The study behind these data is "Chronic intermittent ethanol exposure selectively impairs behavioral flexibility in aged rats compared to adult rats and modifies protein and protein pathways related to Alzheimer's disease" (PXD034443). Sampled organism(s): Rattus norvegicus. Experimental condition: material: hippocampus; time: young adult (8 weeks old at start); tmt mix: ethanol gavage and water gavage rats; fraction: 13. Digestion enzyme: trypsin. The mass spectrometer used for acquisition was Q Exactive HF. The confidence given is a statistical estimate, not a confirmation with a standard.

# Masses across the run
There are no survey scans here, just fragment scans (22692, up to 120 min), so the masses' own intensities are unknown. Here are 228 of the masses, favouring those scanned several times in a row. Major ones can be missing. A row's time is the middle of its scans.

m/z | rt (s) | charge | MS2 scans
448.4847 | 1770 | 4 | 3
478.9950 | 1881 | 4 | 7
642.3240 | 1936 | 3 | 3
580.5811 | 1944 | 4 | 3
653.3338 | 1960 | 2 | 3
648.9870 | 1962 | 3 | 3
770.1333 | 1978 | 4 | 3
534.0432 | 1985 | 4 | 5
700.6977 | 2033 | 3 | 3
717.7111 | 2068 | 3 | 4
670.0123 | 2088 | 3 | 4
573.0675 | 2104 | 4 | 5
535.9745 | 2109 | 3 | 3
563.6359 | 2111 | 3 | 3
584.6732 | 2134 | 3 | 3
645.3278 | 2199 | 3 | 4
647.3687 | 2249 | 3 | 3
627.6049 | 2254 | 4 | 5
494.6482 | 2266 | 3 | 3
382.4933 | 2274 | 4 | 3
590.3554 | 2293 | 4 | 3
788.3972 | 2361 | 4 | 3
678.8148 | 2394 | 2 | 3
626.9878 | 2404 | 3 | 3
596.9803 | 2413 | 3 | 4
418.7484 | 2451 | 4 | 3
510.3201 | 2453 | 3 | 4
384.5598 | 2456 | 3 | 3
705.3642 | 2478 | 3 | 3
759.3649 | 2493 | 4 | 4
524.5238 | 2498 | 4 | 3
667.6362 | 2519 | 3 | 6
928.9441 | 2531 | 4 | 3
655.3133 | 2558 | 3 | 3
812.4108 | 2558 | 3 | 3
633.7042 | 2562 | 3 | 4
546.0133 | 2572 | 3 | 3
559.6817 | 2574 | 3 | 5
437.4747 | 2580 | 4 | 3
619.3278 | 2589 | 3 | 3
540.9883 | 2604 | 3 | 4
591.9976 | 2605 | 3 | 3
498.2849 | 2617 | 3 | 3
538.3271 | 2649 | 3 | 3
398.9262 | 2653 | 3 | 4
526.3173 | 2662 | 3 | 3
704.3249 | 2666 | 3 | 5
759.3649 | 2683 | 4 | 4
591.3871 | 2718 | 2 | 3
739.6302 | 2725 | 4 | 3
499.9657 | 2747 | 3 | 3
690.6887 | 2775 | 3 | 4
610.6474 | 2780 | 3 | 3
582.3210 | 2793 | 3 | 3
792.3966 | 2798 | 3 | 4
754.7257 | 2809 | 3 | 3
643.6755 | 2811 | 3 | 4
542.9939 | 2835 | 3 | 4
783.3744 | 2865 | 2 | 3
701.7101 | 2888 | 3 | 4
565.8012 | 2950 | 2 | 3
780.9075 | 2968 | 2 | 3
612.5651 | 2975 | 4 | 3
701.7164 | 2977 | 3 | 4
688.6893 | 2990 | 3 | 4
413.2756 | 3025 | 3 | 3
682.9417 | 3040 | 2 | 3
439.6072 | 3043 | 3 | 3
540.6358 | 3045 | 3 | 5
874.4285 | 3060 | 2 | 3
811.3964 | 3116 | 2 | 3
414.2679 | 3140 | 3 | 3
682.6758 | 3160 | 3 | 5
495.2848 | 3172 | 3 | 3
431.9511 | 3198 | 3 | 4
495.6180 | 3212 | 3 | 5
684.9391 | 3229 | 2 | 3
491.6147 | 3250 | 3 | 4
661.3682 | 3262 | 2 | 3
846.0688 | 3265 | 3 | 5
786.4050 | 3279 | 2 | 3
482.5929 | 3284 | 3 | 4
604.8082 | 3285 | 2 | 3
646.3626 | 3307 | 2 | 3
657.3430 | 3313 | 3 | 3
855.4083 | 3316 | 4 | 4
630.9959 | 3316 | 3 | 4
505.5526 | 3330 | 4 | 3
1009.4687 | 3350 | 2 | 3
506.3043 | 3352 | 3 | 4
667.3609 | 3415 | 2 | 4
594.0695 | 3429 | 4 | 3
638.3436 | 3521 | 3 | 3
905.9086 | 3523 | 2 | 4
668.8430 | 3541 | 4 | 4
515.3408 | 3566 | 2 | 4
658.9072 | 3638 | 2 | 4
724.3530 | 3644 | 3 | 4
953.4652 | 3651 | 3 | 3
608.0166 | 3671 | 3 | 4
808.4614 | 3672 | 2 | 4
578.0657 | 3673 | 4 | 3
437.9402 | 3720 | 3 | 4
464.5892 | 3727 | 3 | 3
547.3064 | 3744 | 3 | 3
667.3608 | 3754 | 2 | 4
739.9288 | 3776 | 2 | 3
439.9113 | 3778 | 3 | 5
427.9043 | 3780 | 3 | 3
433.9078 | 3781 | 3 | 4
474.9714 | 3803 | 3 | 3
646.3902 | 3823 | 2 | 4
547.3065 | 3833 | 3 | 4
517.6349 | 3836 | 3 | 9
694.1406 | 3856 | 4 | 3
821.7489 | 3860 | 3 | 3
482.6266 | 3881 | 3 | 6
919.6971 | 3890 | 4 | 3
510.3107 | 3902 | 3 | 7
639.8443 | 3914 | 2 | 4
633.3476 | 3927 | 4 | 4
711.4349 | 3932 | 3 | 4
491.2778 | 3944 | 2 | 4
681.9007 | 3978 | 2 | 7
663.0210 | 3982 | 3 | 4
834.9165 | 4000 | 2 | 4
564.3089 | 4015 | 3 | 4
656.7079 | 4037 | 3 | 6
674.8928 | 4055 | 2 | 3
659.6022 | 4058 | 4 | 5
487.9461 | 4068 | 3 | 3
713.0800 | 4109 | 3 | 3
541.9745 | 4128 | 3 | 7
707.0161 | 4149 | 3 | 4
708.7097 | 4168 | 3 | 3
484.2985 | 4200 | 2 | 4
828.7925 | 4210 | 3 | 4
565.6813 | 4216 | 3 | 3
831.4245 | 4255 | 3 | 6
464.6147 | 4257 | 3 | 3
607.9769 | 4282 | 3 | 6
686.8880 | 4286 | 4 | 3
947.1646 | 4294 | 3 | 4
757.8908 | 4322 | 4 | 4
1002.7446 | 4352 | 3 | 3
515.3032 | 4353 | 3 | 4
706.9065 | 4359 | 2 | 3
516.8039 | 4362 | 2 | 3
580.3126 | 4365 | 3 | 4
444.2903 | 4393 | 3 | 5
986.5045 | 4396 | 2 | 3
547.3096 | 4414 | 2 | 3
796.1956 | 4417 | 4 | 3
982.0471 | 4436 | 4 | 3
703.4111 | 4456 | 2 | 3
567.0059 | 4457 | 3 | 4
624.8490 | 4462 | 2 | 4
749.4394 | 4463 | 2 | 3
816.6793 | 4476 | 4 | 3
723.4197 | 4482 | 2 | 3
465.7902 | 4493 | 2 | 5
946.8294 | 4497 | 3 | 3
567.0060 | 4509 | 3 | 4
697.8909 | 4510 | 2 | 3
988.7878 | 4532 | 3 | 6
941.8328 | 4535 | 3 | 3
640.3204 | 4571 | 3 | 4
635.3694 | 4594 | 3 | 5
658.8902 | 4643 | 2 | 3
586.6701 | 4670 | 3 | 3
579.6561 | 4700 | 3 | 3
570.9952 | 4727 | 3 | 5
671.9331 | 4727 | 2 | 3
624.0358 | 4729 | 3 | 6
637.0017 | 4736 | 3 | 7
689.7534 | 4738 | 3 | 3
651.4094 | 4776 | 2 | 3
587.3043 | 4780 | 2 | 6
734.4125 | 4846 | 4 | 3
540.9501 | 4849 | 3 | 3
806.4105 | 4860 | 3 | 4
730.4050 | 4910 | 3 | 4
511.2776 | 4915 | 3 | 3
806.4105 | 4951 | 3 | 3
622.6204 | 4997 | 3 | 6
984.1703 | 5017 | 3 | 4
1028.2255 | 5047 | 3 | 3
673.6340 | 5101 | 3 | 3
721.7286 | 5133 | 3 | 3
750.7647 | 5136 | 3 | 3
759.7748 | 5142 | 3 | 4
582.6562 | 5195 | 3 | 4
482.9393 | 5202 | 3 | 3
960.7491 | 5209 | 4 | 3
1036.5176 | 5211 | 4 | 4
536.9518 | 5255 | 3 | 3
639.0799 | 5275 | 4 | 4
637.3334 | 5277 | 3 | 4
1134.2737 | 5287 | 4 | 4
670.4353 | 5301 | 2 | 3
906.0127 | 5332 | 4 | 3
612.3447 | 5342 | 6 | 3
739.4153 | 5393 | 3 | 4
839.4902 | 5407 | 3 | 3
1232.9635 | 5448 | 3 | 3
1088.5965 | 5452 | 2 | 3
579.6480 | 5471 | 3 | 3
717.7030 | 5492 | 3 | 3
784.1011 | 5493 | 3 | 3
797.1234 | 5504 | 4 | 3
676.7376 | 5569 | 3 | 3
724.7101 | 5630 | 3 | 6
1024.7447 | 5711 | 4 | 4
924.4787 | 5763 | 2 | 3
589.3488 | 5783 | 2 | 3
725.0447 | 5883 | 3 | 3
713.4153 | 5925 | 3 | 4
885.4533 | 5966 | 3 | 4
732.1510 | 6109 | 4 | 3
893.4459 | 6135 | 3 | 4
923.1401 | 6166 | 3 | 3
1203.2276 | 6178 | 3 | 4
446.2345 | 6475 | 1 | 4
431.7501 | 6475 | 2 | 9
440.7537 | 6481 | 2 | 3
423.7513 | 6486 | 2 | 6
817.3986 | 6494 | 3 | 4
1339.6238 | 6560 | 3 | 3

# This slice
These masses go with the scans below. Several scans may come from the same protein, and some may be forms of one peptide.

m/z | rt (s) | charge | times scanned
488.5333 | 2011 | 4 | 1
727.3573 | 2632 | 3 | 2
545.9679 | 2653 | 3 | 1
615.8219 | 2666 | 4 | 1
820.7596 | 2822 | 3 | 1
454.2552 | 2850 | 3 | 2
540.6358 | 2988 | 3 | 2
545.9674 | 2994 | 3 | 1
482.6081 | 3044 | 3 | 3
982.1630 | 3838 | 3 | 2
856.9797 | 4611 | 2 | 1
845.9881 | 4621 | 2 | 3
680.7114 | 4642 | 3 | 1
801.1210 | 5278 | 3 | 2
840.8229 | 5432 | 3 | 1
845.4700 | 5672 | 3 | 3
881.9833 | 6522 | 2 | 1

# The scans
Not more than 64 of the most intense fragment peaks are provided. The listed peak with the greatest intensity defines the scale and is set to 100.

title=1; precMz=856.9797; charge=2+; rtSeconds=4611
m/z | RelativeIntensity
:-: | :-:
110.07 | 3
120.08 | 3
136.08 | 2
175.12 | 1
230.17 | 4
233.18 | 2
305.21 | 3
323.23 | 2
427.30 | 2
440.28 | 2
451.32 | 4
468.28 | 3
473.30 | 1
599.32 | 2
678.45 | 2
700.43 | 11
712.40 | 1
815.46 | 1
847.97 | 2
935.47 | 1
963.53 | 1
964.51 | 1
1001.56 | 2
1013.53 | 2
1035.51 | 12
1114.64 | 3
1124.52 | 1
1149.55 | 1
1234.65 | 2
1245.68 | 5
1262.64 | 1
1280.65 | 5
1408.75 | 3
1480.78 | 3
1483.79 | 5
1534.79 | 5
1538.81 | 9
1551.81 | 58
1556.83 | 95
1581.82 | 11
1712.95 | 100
Annotation: imm. Y (136.08), intact tag (305.21), a1 (440.28), y1 (451.32), b1 (468.28), b2 (599.32), y3 (678.45), b3 (712.40), y4 (815.46), precursor-H2O++ (847.97), y6 (1001.56), b6 (1035.51), y7 (1114.64), b7 (1149.55), a8 (1234.65), y8 (1245.68), b8 (1262.64), precursor (1712.95)
Possible identities:
1) (tmtpro)-YMLSVDNLK(tmtpro) with a sodium ion in place of a proton (+21.982 Da); the site is not settled 40%
Source protein: Dynamin-1 (Dnm1, P21575), if the peptide is right

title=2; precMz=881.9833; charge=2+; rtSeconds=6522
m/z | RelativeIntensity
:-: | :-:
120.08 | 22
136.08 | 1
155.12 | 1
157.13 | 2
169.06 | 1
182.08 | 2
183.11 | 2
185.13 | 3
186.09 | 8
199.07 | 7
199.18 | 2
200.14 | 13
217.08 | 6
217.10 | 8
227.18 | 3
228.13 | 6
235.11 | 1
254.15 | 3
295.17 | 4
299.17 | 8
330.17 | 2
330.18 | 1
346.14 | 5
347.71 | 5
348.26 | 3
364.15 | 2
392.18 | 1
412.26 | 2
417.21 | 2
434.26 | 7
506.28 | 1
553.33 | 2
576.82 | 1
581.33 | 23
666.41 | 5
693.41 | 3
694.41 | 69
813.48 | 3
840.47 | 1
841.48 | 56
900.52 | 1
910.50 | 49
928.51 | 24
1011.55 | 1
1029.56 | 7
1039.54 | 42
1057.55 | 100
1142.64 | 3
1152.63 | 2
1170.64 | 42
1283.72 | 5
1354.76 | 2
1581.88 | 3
Annotation: imm. F (120.08), imm. Y (136.08), internal-LA-CO (157.13), y1 (182.08), internal-LA (185.13), internal-AN (186.09), internal-SE-H2O (199.07), internal-LL-CO (199.18), internal-NL-CO (200.14), internal-SE (217.08), internal-FS-H2O (217.10), internal-LL (227.18), internal-NL (228.13), internal-FS (235.11), y2 (295.17), internal-LAN (299.17), internal-SEL (330.17), internal-FSE-H2O (346.14), internal-FSE (364.15), y3-NH3 (392.18), internal-LLAN (412.26), b1 (434.26), a2 (553.33), b2 (581.33), a3 (666.41), b3 (694.41), a4 (813.48), b4 (841.48), a5 (900.52), b5-H2O (910.50), b5 (928.51), a6 (1029.56), b6-H2O (1039.54), b6 (1057.55), a7 (1142.64), b7-H2O (1152.63), b7 (1170.64), b8 (1283.72), b9 (1354.76), b11 (1581.88)
Possible identities:
1) (tmtpro)-EFIFSELLANLY 99%
Source protein: Dynamin-1 (Dnm1, P21575)

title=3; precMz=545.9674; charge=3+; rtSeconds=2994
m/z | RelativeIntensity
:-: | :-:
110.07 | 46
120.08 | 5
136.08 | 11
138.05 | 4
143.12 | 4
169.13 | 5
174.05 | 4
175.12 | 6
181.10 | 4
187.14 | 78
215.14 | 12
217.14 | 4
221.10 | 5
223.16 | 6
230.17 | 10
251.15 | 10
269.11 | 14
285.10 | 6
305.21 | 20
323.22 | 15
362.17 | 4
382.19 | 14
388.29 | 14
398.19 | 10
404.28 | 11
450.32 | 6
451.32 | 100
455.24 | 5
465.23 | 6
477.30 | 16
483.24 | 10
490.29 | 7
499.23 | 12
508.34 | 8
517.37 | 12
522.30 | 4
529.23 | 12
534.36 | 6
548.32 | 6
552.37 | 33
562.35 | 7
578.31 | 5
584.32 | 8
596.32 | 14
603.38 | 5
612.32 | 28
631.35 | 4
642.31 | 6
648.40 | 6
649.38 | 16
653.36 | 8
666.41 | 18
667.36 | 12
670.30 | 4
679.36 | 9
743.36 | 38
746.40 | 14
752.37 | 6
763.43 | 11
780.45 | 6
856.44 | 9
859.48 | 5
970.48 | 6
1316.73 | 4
Annotation: imm. H (110.07), a2 (187.14), b2 (215.14), internal-HL-CO (223.16), internal-HL (251.15), internal-MH (269.11), intact tag (305.21), internal-IMH (382.19), internal-HLM(ox) (398.19), y1 (451.32), a4 (455.24), b4-H2O (465.23), b4 (483.24), internal-MHLM(ox) (529.23), y2-H2O (534.36), y2 (552.37), b5-H2O (578.31), b5 (596.32), y3-H2O (648.40), y3-NH3 (649.38), y3 (666.41), b6-CH4SO (679.36), b6 (743.36), y4-NH3 (763.43), y4 (780.45), b7 (856.44), b8 (970.48)
Possible identities:
1) TIMHLM(ox)INNTK(tmtpro) 50%
2) TIM(ox)HLMINNTK(tmtpro) 45%
The doubt is over which residue is modified.
Source protein: Dynamin-1 (Dnm1, P21575) (or a close relative)

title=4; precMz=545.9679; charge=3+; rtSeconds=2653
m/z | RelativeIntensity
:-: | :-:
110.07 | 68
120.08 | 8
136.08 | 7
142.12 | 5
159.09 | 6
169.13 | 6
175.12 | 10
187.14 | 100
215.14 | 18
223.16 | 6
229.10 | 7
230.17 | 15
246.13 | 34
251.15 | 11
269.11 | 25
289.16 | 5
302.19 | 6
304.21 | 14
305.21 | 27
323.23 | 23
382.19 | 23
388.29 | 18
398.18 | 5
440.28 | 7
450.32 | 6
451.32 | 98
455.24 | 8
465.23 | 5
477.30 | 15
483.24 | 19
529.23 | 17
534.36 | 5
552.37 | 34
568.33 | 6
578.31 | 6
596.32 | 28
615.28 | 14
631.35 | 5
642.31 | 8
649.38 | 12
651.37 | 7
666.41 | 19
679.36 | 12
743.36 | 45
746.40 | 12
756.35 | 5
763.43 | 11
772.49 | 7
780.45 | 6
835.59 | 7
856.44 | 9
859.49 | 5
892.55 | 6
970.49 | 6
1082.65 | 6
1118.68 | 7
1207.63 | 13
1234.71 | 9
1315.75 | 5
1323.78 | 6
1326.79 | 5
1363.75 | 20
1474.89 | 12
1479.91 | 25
Annotation: imm. H (110.07), a2 (187.14), b2 (215.14), internal-HL-CO (223.16), internal-HL (251.15), internal-MH (269.11), intact tag (305.21), internal-IMH (382.19), internal-HLM(ox) (398.18), y1 (451.32), a4 (455.24), b4-H2O (465.23), b4 (483.24), internal-MHLM(ox) (529.23), y2-H2O (534.36), y2 (552.37), y7-H2O++ (568.33), b5-H2O (578.31), b5 (596.32), y3-NH3 (649.38), y3 (666.41), b6-CH4SO (679.36), b6 (743.36), y4-NH3 (763.43), y4 (780.45), b7 (856.44), b8 (970.49)
Possible identities:
1) TIMHLM(ox)INNTK(tmtpro) 99%
Source protein: Dynamin-1 (Dnm1, P21575) (or a close relative)

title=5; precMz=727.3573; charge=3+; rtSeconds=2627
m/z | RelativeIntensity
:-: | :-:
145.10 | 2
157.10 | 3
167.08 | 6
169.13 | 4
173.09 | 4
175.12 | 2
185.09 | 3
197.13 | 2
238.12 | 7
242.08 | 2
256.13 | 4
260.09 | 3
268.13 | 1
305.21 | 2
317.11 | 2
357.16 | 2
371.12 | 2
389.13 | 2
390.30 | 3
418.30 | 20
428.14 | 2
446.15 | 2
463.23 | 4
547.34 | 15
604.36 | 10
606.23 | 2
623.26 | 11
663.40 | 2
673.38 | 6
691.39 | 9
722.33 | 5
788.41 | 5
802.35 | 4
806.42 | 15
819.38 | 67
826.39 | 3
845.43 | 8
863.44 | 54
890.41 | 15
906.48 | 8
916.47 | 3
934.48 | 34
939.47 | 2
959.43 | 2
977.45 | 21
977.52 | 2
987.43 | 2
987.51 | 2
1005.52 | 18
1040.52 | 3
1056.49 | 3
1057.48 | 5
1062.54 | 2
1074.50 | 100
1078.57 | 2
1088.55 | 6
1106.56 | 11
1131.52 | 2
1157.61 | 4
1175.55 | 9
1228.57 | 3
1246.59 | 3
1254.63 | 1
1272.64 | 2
Annotation: internal-AT-CO (145.10), internal-PS-CO (157.10), internal-PS-H2O (167.08), internal-PV-CO (169.13), internal-AT (173.09), y1 (175.12), internal-PS (185.09), internal-PV (197.13), internal-PSA-H2O (238.12), internal-GSN(deam)-H2O (242.08), internal-PSA (256.13), internal-GSN(deam) (260.09), intact tag (305.21), internal-GSN(deam)G (317.11), internal-PVC(cam) (357.16), internal-EGSN(deam) (389.13), a1 (390.30), b1 (418.30), y5 (463.23), b2 (547.34), b3 (604.36), y6-NH3 (606.23), y6 (623.26), a4 (663.40), b4-H2O (673.38), b4 (691.39), y7 (722.33), b5-H2O (788.41), y8-NH3 (802.35), b5 (806.42), y8 (819.38), b6-H2O (845.43), b6 (863.44), y9 (890.41), a7 (906.48), b7-H2O (916.47), b7 (934.48), y10-H2O (959.43), y10 (977.45), a8 (977.52), b8-H2O (987.51), b8 (1005.52), y11-H2O (1056.49), y11-NH3 (1057.48), y11 (1074.50), a9 (1078.57), b9-H2O (1088.55), b9 (1106.56), y12 (1175.55), y13-H2O (1228.57), y13 (1246.59), b11-H2O (1272.64)
Possible identities:
1) (tmtpro)-IEGSN(deam)GAATPSAPVC(cam)GSGSR 99%
Source protein: SRC kinase signaling inhibitor 1 (Srcin1, Q9QXY2)

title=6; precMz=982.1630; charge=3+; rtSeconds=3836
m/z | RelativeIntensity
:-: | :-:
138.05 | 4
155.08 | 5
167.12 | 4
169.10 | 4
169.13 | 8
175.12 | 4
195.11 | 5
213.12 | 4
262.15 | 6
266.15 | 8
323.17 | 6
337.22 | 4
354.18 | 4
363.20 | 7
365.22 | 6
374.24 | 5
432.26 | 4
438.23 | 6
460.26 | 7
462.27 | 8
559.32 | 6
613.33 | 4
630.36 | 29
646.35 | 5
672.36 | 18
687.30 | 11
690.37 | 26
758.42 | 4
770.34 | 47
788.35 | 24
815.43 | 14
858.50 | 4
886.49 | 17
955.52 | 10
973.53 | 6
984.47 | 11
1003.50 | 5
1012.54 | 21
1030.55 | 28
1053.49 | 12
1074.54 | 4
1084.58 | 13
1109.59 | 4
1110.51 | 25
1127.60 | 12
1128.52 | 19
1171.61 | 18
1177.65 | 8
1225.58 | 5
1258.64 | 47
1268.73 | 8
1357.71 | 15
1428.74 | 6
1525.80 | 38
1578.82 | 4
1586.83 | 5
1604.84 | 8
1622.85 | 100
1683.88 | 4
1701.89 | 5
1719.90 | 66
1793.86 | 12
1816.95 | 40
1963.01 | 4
Annotation: internal-GP (155.08), internal-PP-CO (167.12), internal-PA (169.10), y1 (175.12), internal-PP (195.11), y2 (262.15), internal-PPA (266.15), internal-PAGQ (354.18), internal-PPPA (363.20), internal-PPAV (365.22), y4 (432.26), internal-PVSGP (438.23), internal-PPPPA (460.26), internal-PPPAV (462.27), internal-PPPPAV (559.32), y6-NH3 (613.33), y6 (630.36), b4 (687.30), b5-H3PO4 (690.37), y7 (758.42), b5-H2O (770.34), b5 (788.35), y8 (815.43), b7-H3PO4 (886.49), b8-H3PO4 (973.53), b7 (984.47), y22++ (1030.55), b8-H2O (1053.49), y11 (1084.58), b9-H2O (1110.51), b10-H3PO4 (1127.60), b9 (1128.52), y12 (1171.61), b10 (1225.58), y13 (1258.64), y14 (1357.71), y15 (1428.74), y16 (1525.80), y17-H2O (1604.84), y17 (1622.85), y18-H2O (1701.89), y18 (1719.90), y19 (1816.95)
Possible identities:
1) (tmtpro)-S(ph)SGATPVSGPPPPAVSSTPAGQPTAVSR 90%
2) (tmtpro)-SS(ph)GATPVSGPPPPAVSSTPAGQPTAVSR 10%
The doubt is over which residue is modified.
Source protein: SRC kinase signaling inhibitor 1 (Srcin1, Q9QXY2)

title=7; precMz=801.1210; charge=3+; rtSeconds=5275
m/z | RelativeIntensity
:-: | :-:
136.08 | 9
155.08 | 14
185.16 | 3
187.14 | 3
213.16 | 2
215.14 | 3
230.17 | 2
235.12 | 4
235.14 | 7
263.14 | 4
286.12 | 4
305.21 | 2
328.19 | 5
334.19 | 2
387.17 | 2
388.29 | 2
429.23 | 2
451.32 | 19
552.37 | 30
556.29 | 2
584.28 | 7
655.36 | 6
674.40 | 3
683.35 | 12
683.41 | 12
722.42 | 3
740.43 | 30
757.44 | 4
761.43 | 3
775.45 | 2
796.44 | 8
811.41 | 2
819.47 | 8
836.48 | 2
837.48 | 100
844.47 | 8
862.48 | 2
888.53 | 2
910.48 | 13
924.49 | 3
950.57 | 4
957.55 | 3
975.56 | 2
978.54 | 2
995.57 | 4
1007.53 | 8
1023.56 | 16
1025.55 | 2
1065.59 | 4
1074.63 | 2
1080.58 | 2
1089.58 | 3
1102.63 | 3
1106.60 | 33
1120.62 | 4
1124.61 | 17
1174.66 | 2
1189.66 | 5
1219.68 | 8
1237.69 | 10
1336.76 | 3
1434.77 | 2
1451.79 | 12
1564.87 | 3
Annotation: imm. Y (136.08), internal-PG (155.08), internal-VL-CO (185.16), internal-LT-CO (187.14), internal-VL (213.16), internal-LT (215.14), internal-PH (235.12), a2 (235.14), b2 (263.14), internal-PGM (286.12), intact tag (305.21), internal-LVD (328.19), internal-PHV (334.19), internal-PGMT (387.17), internal-TLVD (429.23), y1 (451.32), y2 (552.37), a5 (556.29), b5 (584.28), a6 (655.36), internal-PHVLNL (674.40), b6 (683.35), y3 (683.41), y4-H2O (722.42), y4 (740.43), b7 (796.44), y5-H2O (819.47), y5 (837.48), b8 (910.48), y6 (950.57), a9 (995.57), b9 (1023.56), y7 (1065.59), b10-H2O (1106.60), b10 (1124.61), b11-H2O (1219.68), b11 (1237.69), b12 (1336.76), b13-NH3 (1434.77), b13 (1451.79), b14 (1564.87)
Possible identities:
1) VYSPHVLNLTLVDLPGMTK(tmtpro) 99%
Source protein: Dynamin-1 (Dnm1, P21575)

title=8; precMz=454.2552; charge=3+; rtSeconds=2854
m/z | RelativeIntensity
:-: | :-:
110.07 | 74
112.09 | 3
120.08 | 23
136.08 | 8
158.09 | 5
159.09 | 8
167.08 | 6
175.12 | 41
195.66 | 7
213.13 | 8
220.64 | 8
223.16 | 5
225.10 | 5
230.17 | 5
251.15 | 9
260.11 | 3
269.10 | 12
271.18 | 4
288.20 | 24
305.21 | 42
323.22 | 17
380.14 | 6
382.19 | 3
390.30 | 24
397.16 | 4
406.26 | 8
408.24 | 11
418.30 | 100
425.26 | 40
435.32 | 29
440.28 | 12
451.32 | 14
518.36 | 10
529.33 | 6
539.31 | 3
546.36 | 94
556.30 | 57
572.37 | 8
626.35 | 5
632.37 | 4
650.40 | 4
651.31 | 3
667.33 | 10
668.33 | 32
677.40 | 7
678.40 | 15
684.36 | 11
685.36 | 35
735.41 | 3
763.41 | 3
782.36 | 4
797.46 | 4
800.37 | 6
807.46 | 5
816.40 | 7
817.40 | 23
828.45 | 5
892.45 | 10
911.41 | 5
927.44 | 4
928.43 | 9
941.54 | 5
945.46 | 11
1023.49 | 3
Annotation: imm. H (110.07), imm. R-NH3 (112.09), y1-NH3 (158.09), y1 (175.12), y3++ (213.13), internal-HL-CO (223.16), internal-HL (251.15), internal-QM (260.11), internal-MH (269.10), y2-NH3 (271.18), y2 (288.20), intact tag (305.21), internal-MHL (382.19), a1 (390.30), internal-QMH (397.16), y3-NH3 (408.24), b1 (418.30), y3 (425.26), a2 (518.36), b2-NH3 (529.33), b2 (546.36), y4 (556.30), y5-NH3 (667.33), b3 (677.40), y5 (684.36)
Possible identities:
1) (tmtpro)-LQMQMHLR 99%
Source protein: SRC kinase signaling inhibitor 1 (Srcin1, Q9QXY2)

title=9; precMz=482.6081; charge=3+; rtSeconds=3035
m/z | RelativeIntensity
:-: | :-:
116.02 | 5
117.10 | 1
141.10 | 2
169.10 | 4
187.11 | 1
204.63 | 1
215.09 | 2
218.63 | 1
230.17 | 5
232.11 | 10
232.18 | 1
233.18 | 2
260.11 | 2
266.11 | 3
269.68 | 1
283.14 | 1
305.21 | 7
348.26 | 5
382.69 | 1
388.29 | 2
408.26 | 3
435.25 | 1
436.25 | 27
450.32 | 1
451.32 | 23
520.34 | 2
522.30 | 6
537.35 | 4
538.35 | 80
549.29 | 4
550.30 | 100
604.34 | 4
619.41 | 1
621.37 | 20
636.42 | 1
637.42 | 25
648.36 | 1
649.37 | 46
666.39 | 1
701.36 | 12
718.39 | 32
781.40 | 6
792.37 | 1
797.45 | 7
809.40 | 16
Annotation: internal-VS-H2O (169.10), internal-VS (187.11), internal-VC(cam)-CO (232.11), internal-VC(cam) (260.11), y2++ (269.68), intact tag (305.21), a1 (408.26), b1 (436.25), y1 (451.32), y2-H2O (520.34), a2 (522.30), y2 (538.35), b2 (550.30), y3-H2O (619.41), a3 (621.37), y3 (637.42), b3 (649.37), a4 (781.40), b4-NH3 (792.37), y4 (797.45), b4 (809.40)
Possible identities:
1) (tmtpro)-MNVC(cam)VSK(tmtpro) 99%
Source protein: Heterogeneous nuclear ribonucleoprotein L (Hnrnpl, F1LQ48)

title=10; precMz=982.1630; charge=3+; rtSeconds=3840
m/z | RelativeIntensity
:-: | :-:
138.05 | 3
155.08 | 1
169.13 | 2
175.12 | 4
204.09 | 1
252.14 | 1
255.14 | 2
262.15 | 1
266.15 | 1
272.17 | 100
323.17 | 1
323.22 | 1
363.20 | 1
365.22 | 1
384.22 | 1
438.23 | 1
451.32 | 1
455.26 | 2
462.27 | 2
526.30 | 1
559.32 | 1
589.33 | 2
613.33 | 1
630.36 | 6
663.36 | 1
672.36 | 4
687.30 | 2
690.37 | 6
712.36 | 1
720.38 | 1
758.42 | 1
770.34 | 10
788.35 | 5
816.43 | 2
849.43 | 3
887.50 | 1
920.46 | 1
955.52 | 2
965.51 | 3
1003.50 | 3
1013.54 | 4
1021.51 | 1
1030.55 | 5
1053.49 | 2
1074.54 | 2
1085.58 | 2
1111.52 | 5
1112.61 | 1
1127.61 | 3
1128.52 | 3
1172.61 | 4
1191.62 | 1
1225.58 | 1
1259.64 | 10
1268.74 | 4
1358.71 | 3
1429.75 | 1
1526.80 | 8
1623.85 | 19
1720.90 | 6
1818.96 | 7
The same precursor as scan 6 and at about the same time. A modification may sit on another residue here, which would move the fragments between the two sites. The peaks in common include scan 6's b5, b9, b10, y1, y2, y6, y7 and y22++.
Annotation: y1 (175.12), y2 (262.15), b4-H3PO4 (589.33), y6-NH3 (613.33), y6 (630.36), b4 (687.30), b5-H3PO4 (690.37), y7 (758.42), b5-H2O (770.34), b5 (788.35), y10-H2O (965.51), y22++ (1030.55), b8-H2O (1053.49), b10-H3PO4 (1127.61), b9 (1128.52), b10 (1225.58)
Possible identities:
1) (tmtpro)-SS(ph)GATPVSGPPPPAVSSTPAGQPTAVSR 50%
2) (tmtpro)-S(ph)SGATPVSGPPPPAVSSTPAGQPTAVSR 35%
The doubt is over which residue is modified.
Source protein: SRC kinase signaling inhibitor 1 (Srcin1, Q9QXY2)

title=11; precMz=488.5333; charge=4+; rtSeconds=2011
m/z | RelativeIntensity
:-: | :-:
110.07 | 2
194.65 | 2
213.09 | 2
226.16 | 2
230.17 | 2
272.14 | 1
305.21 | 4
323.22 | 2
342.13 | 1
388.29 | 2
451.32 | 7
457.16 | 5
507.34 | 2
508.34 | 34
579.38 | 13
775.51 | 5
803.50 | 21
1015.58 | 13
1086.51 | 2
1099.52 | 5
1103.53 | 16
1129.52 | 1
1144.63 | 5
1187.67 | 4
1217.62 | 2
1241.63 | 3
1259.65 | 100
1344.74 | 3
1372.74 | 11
Annotation: internal-PD (213.09), y1++ (226.16), b2 (272.14), intact tag (305.21), internal-PDE (342.13), y1 (451.32), internal-PDED (457.16), y2 (508.34), y3 (579.38), a4 (775.51), b4 (803.50), b6 (1015.58), b7 (1144.63), b8-H2O (1241.63), b8 (1259.65), a9 (1344.74), b9 (1372.74)
Possible identities:
1) RDVK(tmtpro)PDEDLAGK(tmtpro) 99%
Source protein: SRC kinase signaling inhibitor 1 (Srcin1, Q9QXY2)

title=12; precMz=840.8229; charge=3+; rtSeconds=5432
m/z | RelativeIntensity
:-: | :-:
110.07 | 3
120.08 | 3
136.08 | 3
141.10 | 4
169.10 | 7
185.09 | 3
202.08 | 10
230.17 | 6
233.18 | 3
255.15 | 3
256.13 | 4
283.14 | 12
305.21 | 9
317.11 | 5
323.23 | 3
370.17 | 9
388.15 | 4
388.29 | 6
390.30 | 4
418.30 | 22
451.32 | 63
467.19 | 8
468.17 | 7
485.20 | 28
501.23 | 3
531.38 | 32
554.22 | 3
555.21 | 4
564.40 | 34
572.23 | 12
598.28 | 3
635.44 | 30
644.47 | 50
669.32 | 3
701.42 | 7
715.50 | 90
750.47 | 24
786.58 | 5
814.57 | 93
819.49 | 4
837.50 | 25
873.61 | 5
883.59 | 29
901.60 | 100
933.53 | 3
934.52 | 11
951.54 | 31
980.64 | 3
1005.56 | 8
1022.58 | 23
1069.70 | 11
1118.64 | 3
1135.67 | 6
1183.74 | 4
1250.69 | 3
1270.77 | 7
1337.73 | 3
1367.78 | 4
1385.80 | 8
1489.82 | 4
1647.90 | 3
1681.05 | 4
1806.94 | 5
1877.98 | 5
Annotation: internal-PA-CO (141.10), internal-PA (169.10), internal-SP (185.09), internal-NS (202.08), internal-SPA (256.13), internal-PAN (283.14), intact tag (305.21), internal-NSD (317.11), internal-SPAN (370.17), internal-ANSD (388.15), a1 (390.30), b1 (418.30), y1 (451.32), internal-PANSD (485.20), b2 (531.38), y2 (564.40), internal-PANSDL (598.28), y3 (635.44), b3 (644.47), b4 (715.50), y4 (750.47), a5 (786.58), b5 (814.57), y5-H2O (819.49), y5 (837.50), a6 (873.61), b6-H2O (883.59), b6 (901.60), y6-H2O (933.53), y6-NH3 (934.52), y6 (951.54), b7-H2O (980.64), y7-NH3 (1005.56), y7 (1022.58), b8 (1069.70), y8-NH3 (1118.64), y8 (1135.67), b9 (1183.74), y9 (1250.69), b10 (1270.77), y10 (1337.73), b11-H2O (1367.78), b11 (1385.80)
Possible identities:
1) (tmtpro)-LILAVSPANSDLANSDALK(tmtpro) 99%
Source protein: Dynamin-1 (Dnm1, P21575)

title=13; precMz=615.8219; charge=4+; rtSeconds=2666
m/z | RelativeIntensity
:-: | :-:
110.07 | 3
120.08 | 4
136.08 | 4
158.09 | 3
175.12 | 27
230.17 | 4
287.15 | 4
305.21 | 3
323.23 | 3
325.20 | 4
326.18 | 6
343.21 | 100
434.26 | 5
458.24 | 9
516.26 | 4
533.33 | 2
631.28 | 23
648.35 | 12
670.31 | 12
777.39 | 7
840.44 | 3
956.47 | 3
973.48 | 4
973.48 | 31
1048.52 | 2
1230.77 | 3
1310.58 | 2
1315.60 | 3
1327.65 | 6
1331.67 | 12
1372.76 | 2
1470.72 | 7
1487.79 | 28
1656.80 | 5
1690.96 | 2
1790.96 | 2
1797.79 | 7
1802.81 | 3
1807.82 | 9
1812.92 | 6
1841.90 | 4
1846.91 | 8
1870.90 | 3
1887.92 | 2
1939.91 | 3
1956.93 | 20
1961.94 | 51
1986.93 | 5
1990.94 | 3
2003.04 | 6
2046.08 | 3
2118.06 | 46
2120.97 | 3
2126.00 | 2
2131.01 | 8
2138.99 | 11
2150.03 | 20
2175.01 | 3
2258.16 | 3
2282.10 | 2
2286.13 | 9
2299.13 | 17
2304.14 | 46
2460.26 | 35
Annotation: imm. F (120.08), imm. Y (136.08), y1-NH3 (158.09), y1 (175.12), intact tag (305.21), y3-H2O (325.20), y3-NH3 (326.18), y3 (343.21), b1 (434.26), y4 (458.24), internal-N(deam)FRP (516.26), b2 (533.33), b3 (648.35), y6 (670.31), b4 (777.39), internal-DEYK(tmtpro) (840.44), y8-NH3 (956.47), y8 (973.48), b6 (1372.76), b7 (1487.79), b9 (1790.96), y12 (1812.92), b11 (2003.04), b12 (2118.06), a14 (2258.16), b14 (2286.13), precursor (2460.26)
Possible identities:
1) (tmtpro)-EVDEYK(tmtpro)N(deam)FRPDDPAR 99%
Source protein: Dynamin-1 (Dnm1, P21575)

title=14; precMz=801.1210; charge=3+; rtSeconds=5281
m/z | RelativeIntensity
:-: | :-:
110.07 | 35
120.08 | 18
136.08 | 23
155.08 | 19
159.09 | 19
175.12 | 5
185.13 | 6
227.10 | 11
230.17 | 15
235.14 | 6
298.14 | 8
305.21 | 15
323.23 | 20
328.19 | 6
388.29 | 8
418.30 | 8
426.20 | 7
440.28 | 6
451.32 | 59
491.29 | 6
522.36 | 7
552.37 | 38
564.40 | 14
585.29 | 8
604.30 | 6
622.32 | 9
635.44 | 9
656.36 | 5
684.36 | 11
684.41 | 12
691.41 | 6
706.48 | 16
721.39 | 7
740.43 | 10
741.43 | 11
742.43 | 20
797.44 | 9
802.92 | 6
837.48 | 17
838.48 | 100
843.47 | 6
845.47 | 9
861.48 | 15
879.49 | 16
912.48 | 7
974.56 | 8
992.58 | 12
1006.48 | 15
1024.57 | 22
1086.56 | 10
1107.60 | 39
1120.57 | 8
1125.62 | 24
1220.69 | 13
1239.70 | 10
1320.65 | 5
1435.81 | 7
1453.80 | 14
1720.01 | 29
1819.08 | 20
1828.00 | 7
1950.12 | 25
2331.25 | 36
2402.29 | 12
Same precursor as scan 7 and at about the same time. The peaks in common include scan 7's y1, y2, y4 and y5.
Annotation: imm. H (110.07), imm. Y (136.08), a2 (235.14), intact tag (305.21), internal-LVD (328.19), internal-VLNL (440.28), y1 (451.32), y2 (552.37), y4 (740.43), y5 (837.48), b10-NH3 (1107.60), b11-NH3 (1220.69)
Possible identities:
1) VYSPHVLNLTLVDLPGMTK(tmtpro) 60%
Source protein: Dynamin-1 (Dnm1, P21575), if the peptide is right

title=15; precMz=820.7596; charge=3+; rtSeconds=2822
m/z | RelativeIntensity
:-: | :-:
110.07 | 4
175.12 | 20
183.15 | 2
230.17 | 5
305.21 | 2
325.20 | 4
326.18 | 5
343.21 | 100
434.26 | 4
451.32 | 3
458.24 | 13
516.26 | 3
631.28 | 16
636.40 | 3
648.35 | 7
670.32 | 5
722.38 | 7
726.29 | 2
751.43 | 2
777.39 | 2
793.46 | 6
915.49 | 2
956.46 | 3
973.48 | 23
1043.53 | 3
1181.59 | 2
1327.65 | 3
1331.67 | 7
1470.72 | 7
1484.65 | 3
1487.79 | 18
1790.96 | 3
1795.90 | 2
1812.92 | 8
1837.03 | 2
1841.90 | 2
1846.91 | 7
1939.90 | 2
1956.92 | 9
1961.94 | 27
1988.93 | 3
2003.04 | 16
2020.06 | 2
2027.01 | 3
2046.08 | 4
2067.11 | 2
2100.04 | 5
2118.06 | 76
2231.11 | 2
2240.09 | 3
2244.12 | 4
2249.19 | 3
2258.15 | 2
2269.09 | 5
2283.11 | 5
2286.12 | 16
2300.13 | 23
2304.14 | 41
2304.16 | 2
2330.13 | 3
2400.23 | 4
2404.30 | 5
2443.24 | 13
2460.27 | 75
The same neutral mass as scan 13, at another charge, but 3 min later. The peaks in common include scan 13's b11, b12, y1, y3, y4, y6, y8 and y12.
Annotation: y1 (175.12), intact tag (305.21), y3-H2O (325.20), y3-NH3 (326.18), y3 (343.21), b1 (434.26), y4 (458.24), internal-N(deam)FRP (516.26), b3 (648.35), y6 (670.32), b4 (777.39), y8-NH3 (956.46), y8 (973.48), b7 (1487.79), b9 (1790.96), y12-NH3 (1795.90), y12 (1812.92), b11 (2003.04), y14 (2027.01), b12-H2O (2100.04), b12 (2118.06), precursor (2460.27)
Possible identities:
1) (tmtpro)-EVDEYK(tmtpro)N(deam)FRPDDPAR 99%
Source protein: Dynamin-1 (Dnm1, P21575)

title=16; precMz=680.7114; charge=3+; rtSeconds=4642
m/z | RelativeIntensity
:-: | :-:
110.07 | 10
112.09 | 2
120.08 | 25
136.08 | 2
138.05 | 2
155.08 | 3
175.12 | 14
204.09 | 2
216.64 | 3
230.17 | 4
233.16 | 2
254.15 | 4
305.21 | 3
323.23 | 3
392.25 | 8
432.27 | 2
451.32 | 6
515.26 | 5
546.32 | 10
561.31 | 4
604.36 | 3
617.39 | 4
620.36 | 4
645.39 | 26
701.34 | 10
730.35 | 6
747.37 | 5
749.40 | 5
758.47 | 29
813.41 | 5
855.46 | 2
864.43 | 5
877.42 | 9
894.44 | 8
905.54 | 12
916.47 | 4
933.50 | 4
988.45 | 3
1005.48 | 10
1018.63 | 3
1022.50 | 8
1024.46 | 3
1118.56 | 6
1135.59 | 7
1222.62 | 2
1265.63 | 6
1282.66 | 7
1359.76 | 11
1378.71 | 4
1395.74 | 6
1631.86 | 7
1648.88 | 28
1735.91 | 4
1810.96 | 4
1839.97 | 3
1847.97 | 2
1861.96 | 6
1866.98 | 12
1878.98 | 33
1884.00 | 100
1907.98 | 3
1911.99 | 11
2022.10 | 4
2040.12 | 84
Annotation: imm. R-NH3 (112.09), imm. F (120.08), internal-PG (155.08), y1 (175.12), y3++ (216.64), internal-PGV (254.15), intact tag (305.21), b1 (392.25), y3 (432.27), b3 (546.32), y4 (561.31), a4 (617.39), b4 (645.39), y6-NH3 (730.35), y6 (747.37), b5 (758.47), y7-NH3 (877.42), y7 (894.44), b6 (905.54), b14++ (933.50), y8-NH3 (1005.48), b7 (1018.63), y8 (1022.50), y9-NH3 (1118.56), y9 (1135.59), y10-NH3 (1265.63), y10 (1282.66), y11-NH3 (1378.71), y11 (1395.74), y14-NH3 (1631.86), y14 (1648.88), precursor (2040.12)
Possible identities:
1) (tmtpro)-SPGVLFLQFGEETRR 99%
Source protein: SRC kinase signaling inhibitor 1 (Srcin1, Q9QXY2)

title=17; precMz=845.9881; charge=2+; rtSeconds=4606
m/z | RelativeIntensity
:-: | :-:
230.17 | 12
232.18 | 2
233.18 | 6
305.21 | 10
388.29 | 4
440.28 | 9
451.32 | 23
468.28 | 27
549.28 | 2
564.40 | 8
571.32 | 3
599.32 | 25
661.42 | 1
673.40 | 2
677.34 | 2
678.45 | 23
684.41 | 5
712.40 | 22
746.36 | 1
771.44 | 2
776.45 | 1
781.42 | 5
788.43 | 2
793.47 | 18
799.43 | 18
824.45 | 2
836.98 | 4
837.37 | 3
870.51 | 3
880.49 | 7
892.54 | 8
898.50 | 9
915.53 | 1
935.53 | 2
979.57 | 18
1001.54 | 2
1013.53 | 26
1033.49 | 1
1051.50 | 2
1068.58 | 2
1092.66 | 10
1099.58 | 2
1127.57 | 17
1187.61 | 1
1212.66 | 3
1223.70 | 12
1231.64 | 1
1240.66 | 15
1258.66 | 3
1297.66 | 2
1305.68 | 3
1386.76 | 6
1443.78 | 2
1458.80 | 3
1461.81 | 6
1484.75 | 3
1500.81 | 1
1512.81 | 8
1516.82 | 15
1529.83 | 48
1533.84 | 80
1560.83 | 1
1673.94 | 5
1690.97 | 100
Annotation: intact tag (305.21), a1 (440.28), y1 (451.32), b1 (468.28), y2 (564.40), a2 (571.32), b2 (599.32), y3-NH3 (661.42), y3 (678.45), a3 (684.41), b3 (712.40), a4 (771.44), y4-NH3 (776.45), b4-H2O (781.42), y4 (793.47), b4 (799.43), precursor-H2O++ (836.98), a5 (870.51), b5-H2O (880.49), y5 (892.54), b5 (898.50), y6 (979.57), b6 (1013.53), y7 (1092.66), a7 (1099.58), b7 (1127.57), a8 (1212.66), y8 (1223.70), b8 (1240.66), precursor (1690.97)
Possible identities:
1) (tmtpro)-YMLSVDNLK(tmtpro) 99%
Source protein: Dynamin-1 (Dnm1, P21575)

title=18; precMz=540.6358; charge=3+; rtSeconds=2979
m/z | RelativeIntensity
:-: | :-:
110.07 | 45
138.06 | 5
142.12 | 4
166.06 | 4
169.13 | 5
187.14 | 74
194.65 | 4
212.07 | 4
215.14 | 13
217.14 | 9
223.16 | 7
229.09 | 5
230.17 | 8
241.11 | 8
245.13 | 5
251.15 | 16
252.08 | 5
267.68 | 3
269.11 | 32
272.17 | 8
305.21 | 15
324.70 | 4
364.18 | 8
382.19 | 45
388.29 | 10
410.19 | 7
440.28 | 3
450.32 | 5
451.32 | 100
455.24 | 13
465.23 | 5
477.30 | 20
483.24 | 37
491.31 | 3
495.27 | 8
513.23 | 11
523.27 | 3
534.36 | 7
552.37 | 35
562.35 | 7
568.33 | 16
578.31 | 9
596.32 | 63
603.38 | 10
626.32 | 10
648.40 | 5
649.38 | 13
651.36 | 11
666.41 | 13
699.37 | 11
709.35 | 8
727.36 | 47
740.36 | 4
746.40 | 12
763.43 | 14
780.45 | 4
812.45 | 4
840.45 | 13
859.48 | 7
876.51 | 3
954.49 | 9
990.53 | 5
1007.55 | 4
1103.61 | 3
Against scan 4, the neutral mass is about 16.00 Da lighter. Recurring here: scan 4's b2, b4, b5, y1, y2, y3 and y4. Shifted by that mass: scan 4's b6 to 727.36, b7 to 840.45, b8 to 954.49.
Annotation: imm. H (110.07), a2 (187.14), b2 (215.14), internal-IM-CO (217.14), internal-HL-CO (223.16), internal-NN (229.09), internal-MH-CO (241.11), internal-IM (245.13), internal-HL (251.15), y2-H2O++ (267.68), internal-MH (269.11), intact tag (305.21), y3-H2O++ (324.70), internal-IMH (382.19), y1 (451.32), a4 (455.24), b4-H2O (465.23), b4 (483.24), internal-IMHL (495.27), internal-MHLM (513.23), y2-H2O (534.36), y2 (552.37), a5 (568.33), b5-H2O (578.31), b5 (596.32), y3-H2O (648.40), y3-NH3 (649.38), y3 (666.41), a6 (699.37), b6-H2O (709.35), b6 (727.36), y4-NH3 (763.43), y4 (780.45), a7 (812.45), b7 (840.45), y5-NH3 (876.51), b8 (954.49), y6-NH3 (1007.55)
Possible identities:
1) TIMHLMINNTK(tmtpro) 99%
Source protein: Dynamin-1 (Dnm1, P21575) (or a close relative)

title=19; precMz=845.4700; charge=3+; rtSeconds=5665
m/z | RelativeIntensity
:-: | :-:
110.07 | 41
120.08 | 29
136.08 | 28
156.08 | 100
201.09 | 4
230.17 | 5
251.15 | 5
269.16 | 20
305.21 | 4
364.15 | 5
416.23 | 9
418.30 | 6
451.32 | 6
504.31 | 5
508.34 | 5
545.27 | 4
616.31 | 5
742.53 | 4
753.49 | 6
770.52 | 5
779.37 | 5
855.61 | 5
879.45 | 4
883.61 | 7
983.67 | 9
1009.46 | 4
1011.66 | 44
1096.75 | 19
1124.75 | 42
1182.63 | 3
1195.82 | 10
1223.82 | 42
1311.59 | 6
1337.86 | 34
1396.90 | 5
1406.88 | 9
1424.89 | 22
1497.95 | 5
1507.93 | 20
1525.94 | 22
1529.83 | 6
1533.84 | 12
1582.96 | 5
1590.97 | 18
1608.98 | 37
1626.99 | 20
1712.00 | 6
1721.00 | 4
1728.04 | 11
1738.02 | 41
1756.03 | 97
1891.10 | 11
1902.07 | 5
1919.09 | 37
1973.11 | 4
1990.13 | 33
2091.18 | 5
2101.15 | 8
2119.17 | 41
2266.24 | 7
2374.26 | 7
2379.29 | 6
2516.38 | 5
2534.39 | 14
Annotation: imm. H (110.07), imm. F (120.08), imm. Y (136.08), y1 (156.08), internal-AE (201.09), y2-H2O (251.15), y2 (269.16), intact tag (305.21), internal-EYA (364.15), y3 (416.23), y4 (545.27), y5 (616.31), a4 (742.53), b4-NH3 (753.49), b4 (770.52), y6 (779.37), a5 (855.61), b5 (883.61), a6 (983.67), y8 (1009.46), b6 (1011.66), a7 (1096.75), b7 (1124.75), a8 (1195.82), b8 (1223.82), y11 (1311.59), b9 (1337.86), a10 (1396.90), b10-H2O (1406.88), b10 (1424.89), a11 (1497.95), b11-H2O (1507.93), b11 (1525.94), b12-H2O (1608.98), b12 (1626.99), a13 (1728.04), b13-H2O (1738.02), b13 (1756.03), a14 (1891.10), b14-NH3 (1902.07), b14 (1919.09), b15-NH3 (1973.11), b15 (1990.13), a16 (2091.18), b16-H2O (2101.15), b16 (2119.17), b17 (2266.24), precursor (2534.39)
Possible identities:
1) (tmtpro)-RPLVLQLVNSTTEYAEFLH 99%
Source protein: Dynamin-1 (Dnm1, P21575)

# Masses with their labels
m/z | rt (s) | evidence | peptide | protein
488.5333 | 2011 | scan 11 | RDVK(tmtpro)PDEDLAGK(tmtpro) | Srcin1
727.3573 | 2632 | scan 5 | (tmtpro)-IEGSN(deam)GAATPSAPVC(cam)GSGSR | Srcin1
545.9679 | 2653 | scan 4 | TIMHLM(ox)INNTK(tmtpro) | Dnm1 (or a close relative)
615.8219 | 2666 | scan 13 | (tmtpro)-EVDEYK(tmtpro)N(deam)FRPDDPAR | Dnm1
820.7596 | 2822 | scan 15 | (tmtpro)-EVDEYK(tmtpro)N(deam)FRPDDPAR | Dnm1
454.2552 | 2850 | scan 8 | (tmtpro)-LQMQMHLR | Srcin1
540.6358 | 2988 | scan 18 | TIMHLMINNTK(tmtpro) | Dnm1 (or a close relative)
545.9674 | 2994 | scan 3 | TIMHLM(ox)INNTK(tmtpro) (site uncertain) | Dnm1 (or a close relative)
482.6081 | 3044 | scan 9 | (tmtpro)-MNVC(cam)VSK(tmtpro) | Hnrnpl
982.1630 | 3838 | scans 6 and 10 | (tmtpro)-S(ph)SGATPVSGPPPPAVSSTPAGQPTAVSR (site uncertain) | Srcin1
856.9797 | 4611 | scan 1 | (tmtpro)-YMLSVDNLK(tmtpro) and a sodium ion in place of a proton (+21.982 Da), position not fixed by the fragments (only a guess) | Dnm1, if the peptide is right
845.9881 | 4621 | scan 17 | (tmtpro)-YMLSVDNLK(tmtpro) | Dnm1
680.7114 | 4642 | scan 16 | (tmtpro)-SPGVLFLQFGEETRR | Srcin1
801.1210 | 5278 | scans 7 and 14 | VYSPHVLNLTLVDLPGMTK(tmtpro) | Dnm1
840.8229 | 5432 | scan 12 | (tmtpro)-LILAVSPANSDLANSDALK(tmtpro) | Dnm1
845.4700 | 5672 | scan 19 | (tmtpro)-RPLVLQLVNSTTEYAEFLH | Dnm1
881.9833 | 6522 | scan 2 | (tmtpro)-EFIFSELLANLY | Dnm1

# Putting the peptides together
- Scans 2, 3, 4, 7, 12, 13, 15, 17, 18 and 19: 7 peptides of Dynamin-1 (Dnm1, P21575). These scans cover residues 67-85, 124-142, 170-188, 310-324, 563-571 and 684-706 of its 864 residues. 1 of the peptides could also come from a close relative. Scans 1 and 14 may belong here too.
- Scans 5, 6, 8, 10, 11 and 16: 5 peptides of SRC kinase signaling inhibitor 1 (Srcin1, Q9QXY2). These scans cover residues 214-228, 407-418 and 634-689 of its 1197 residues.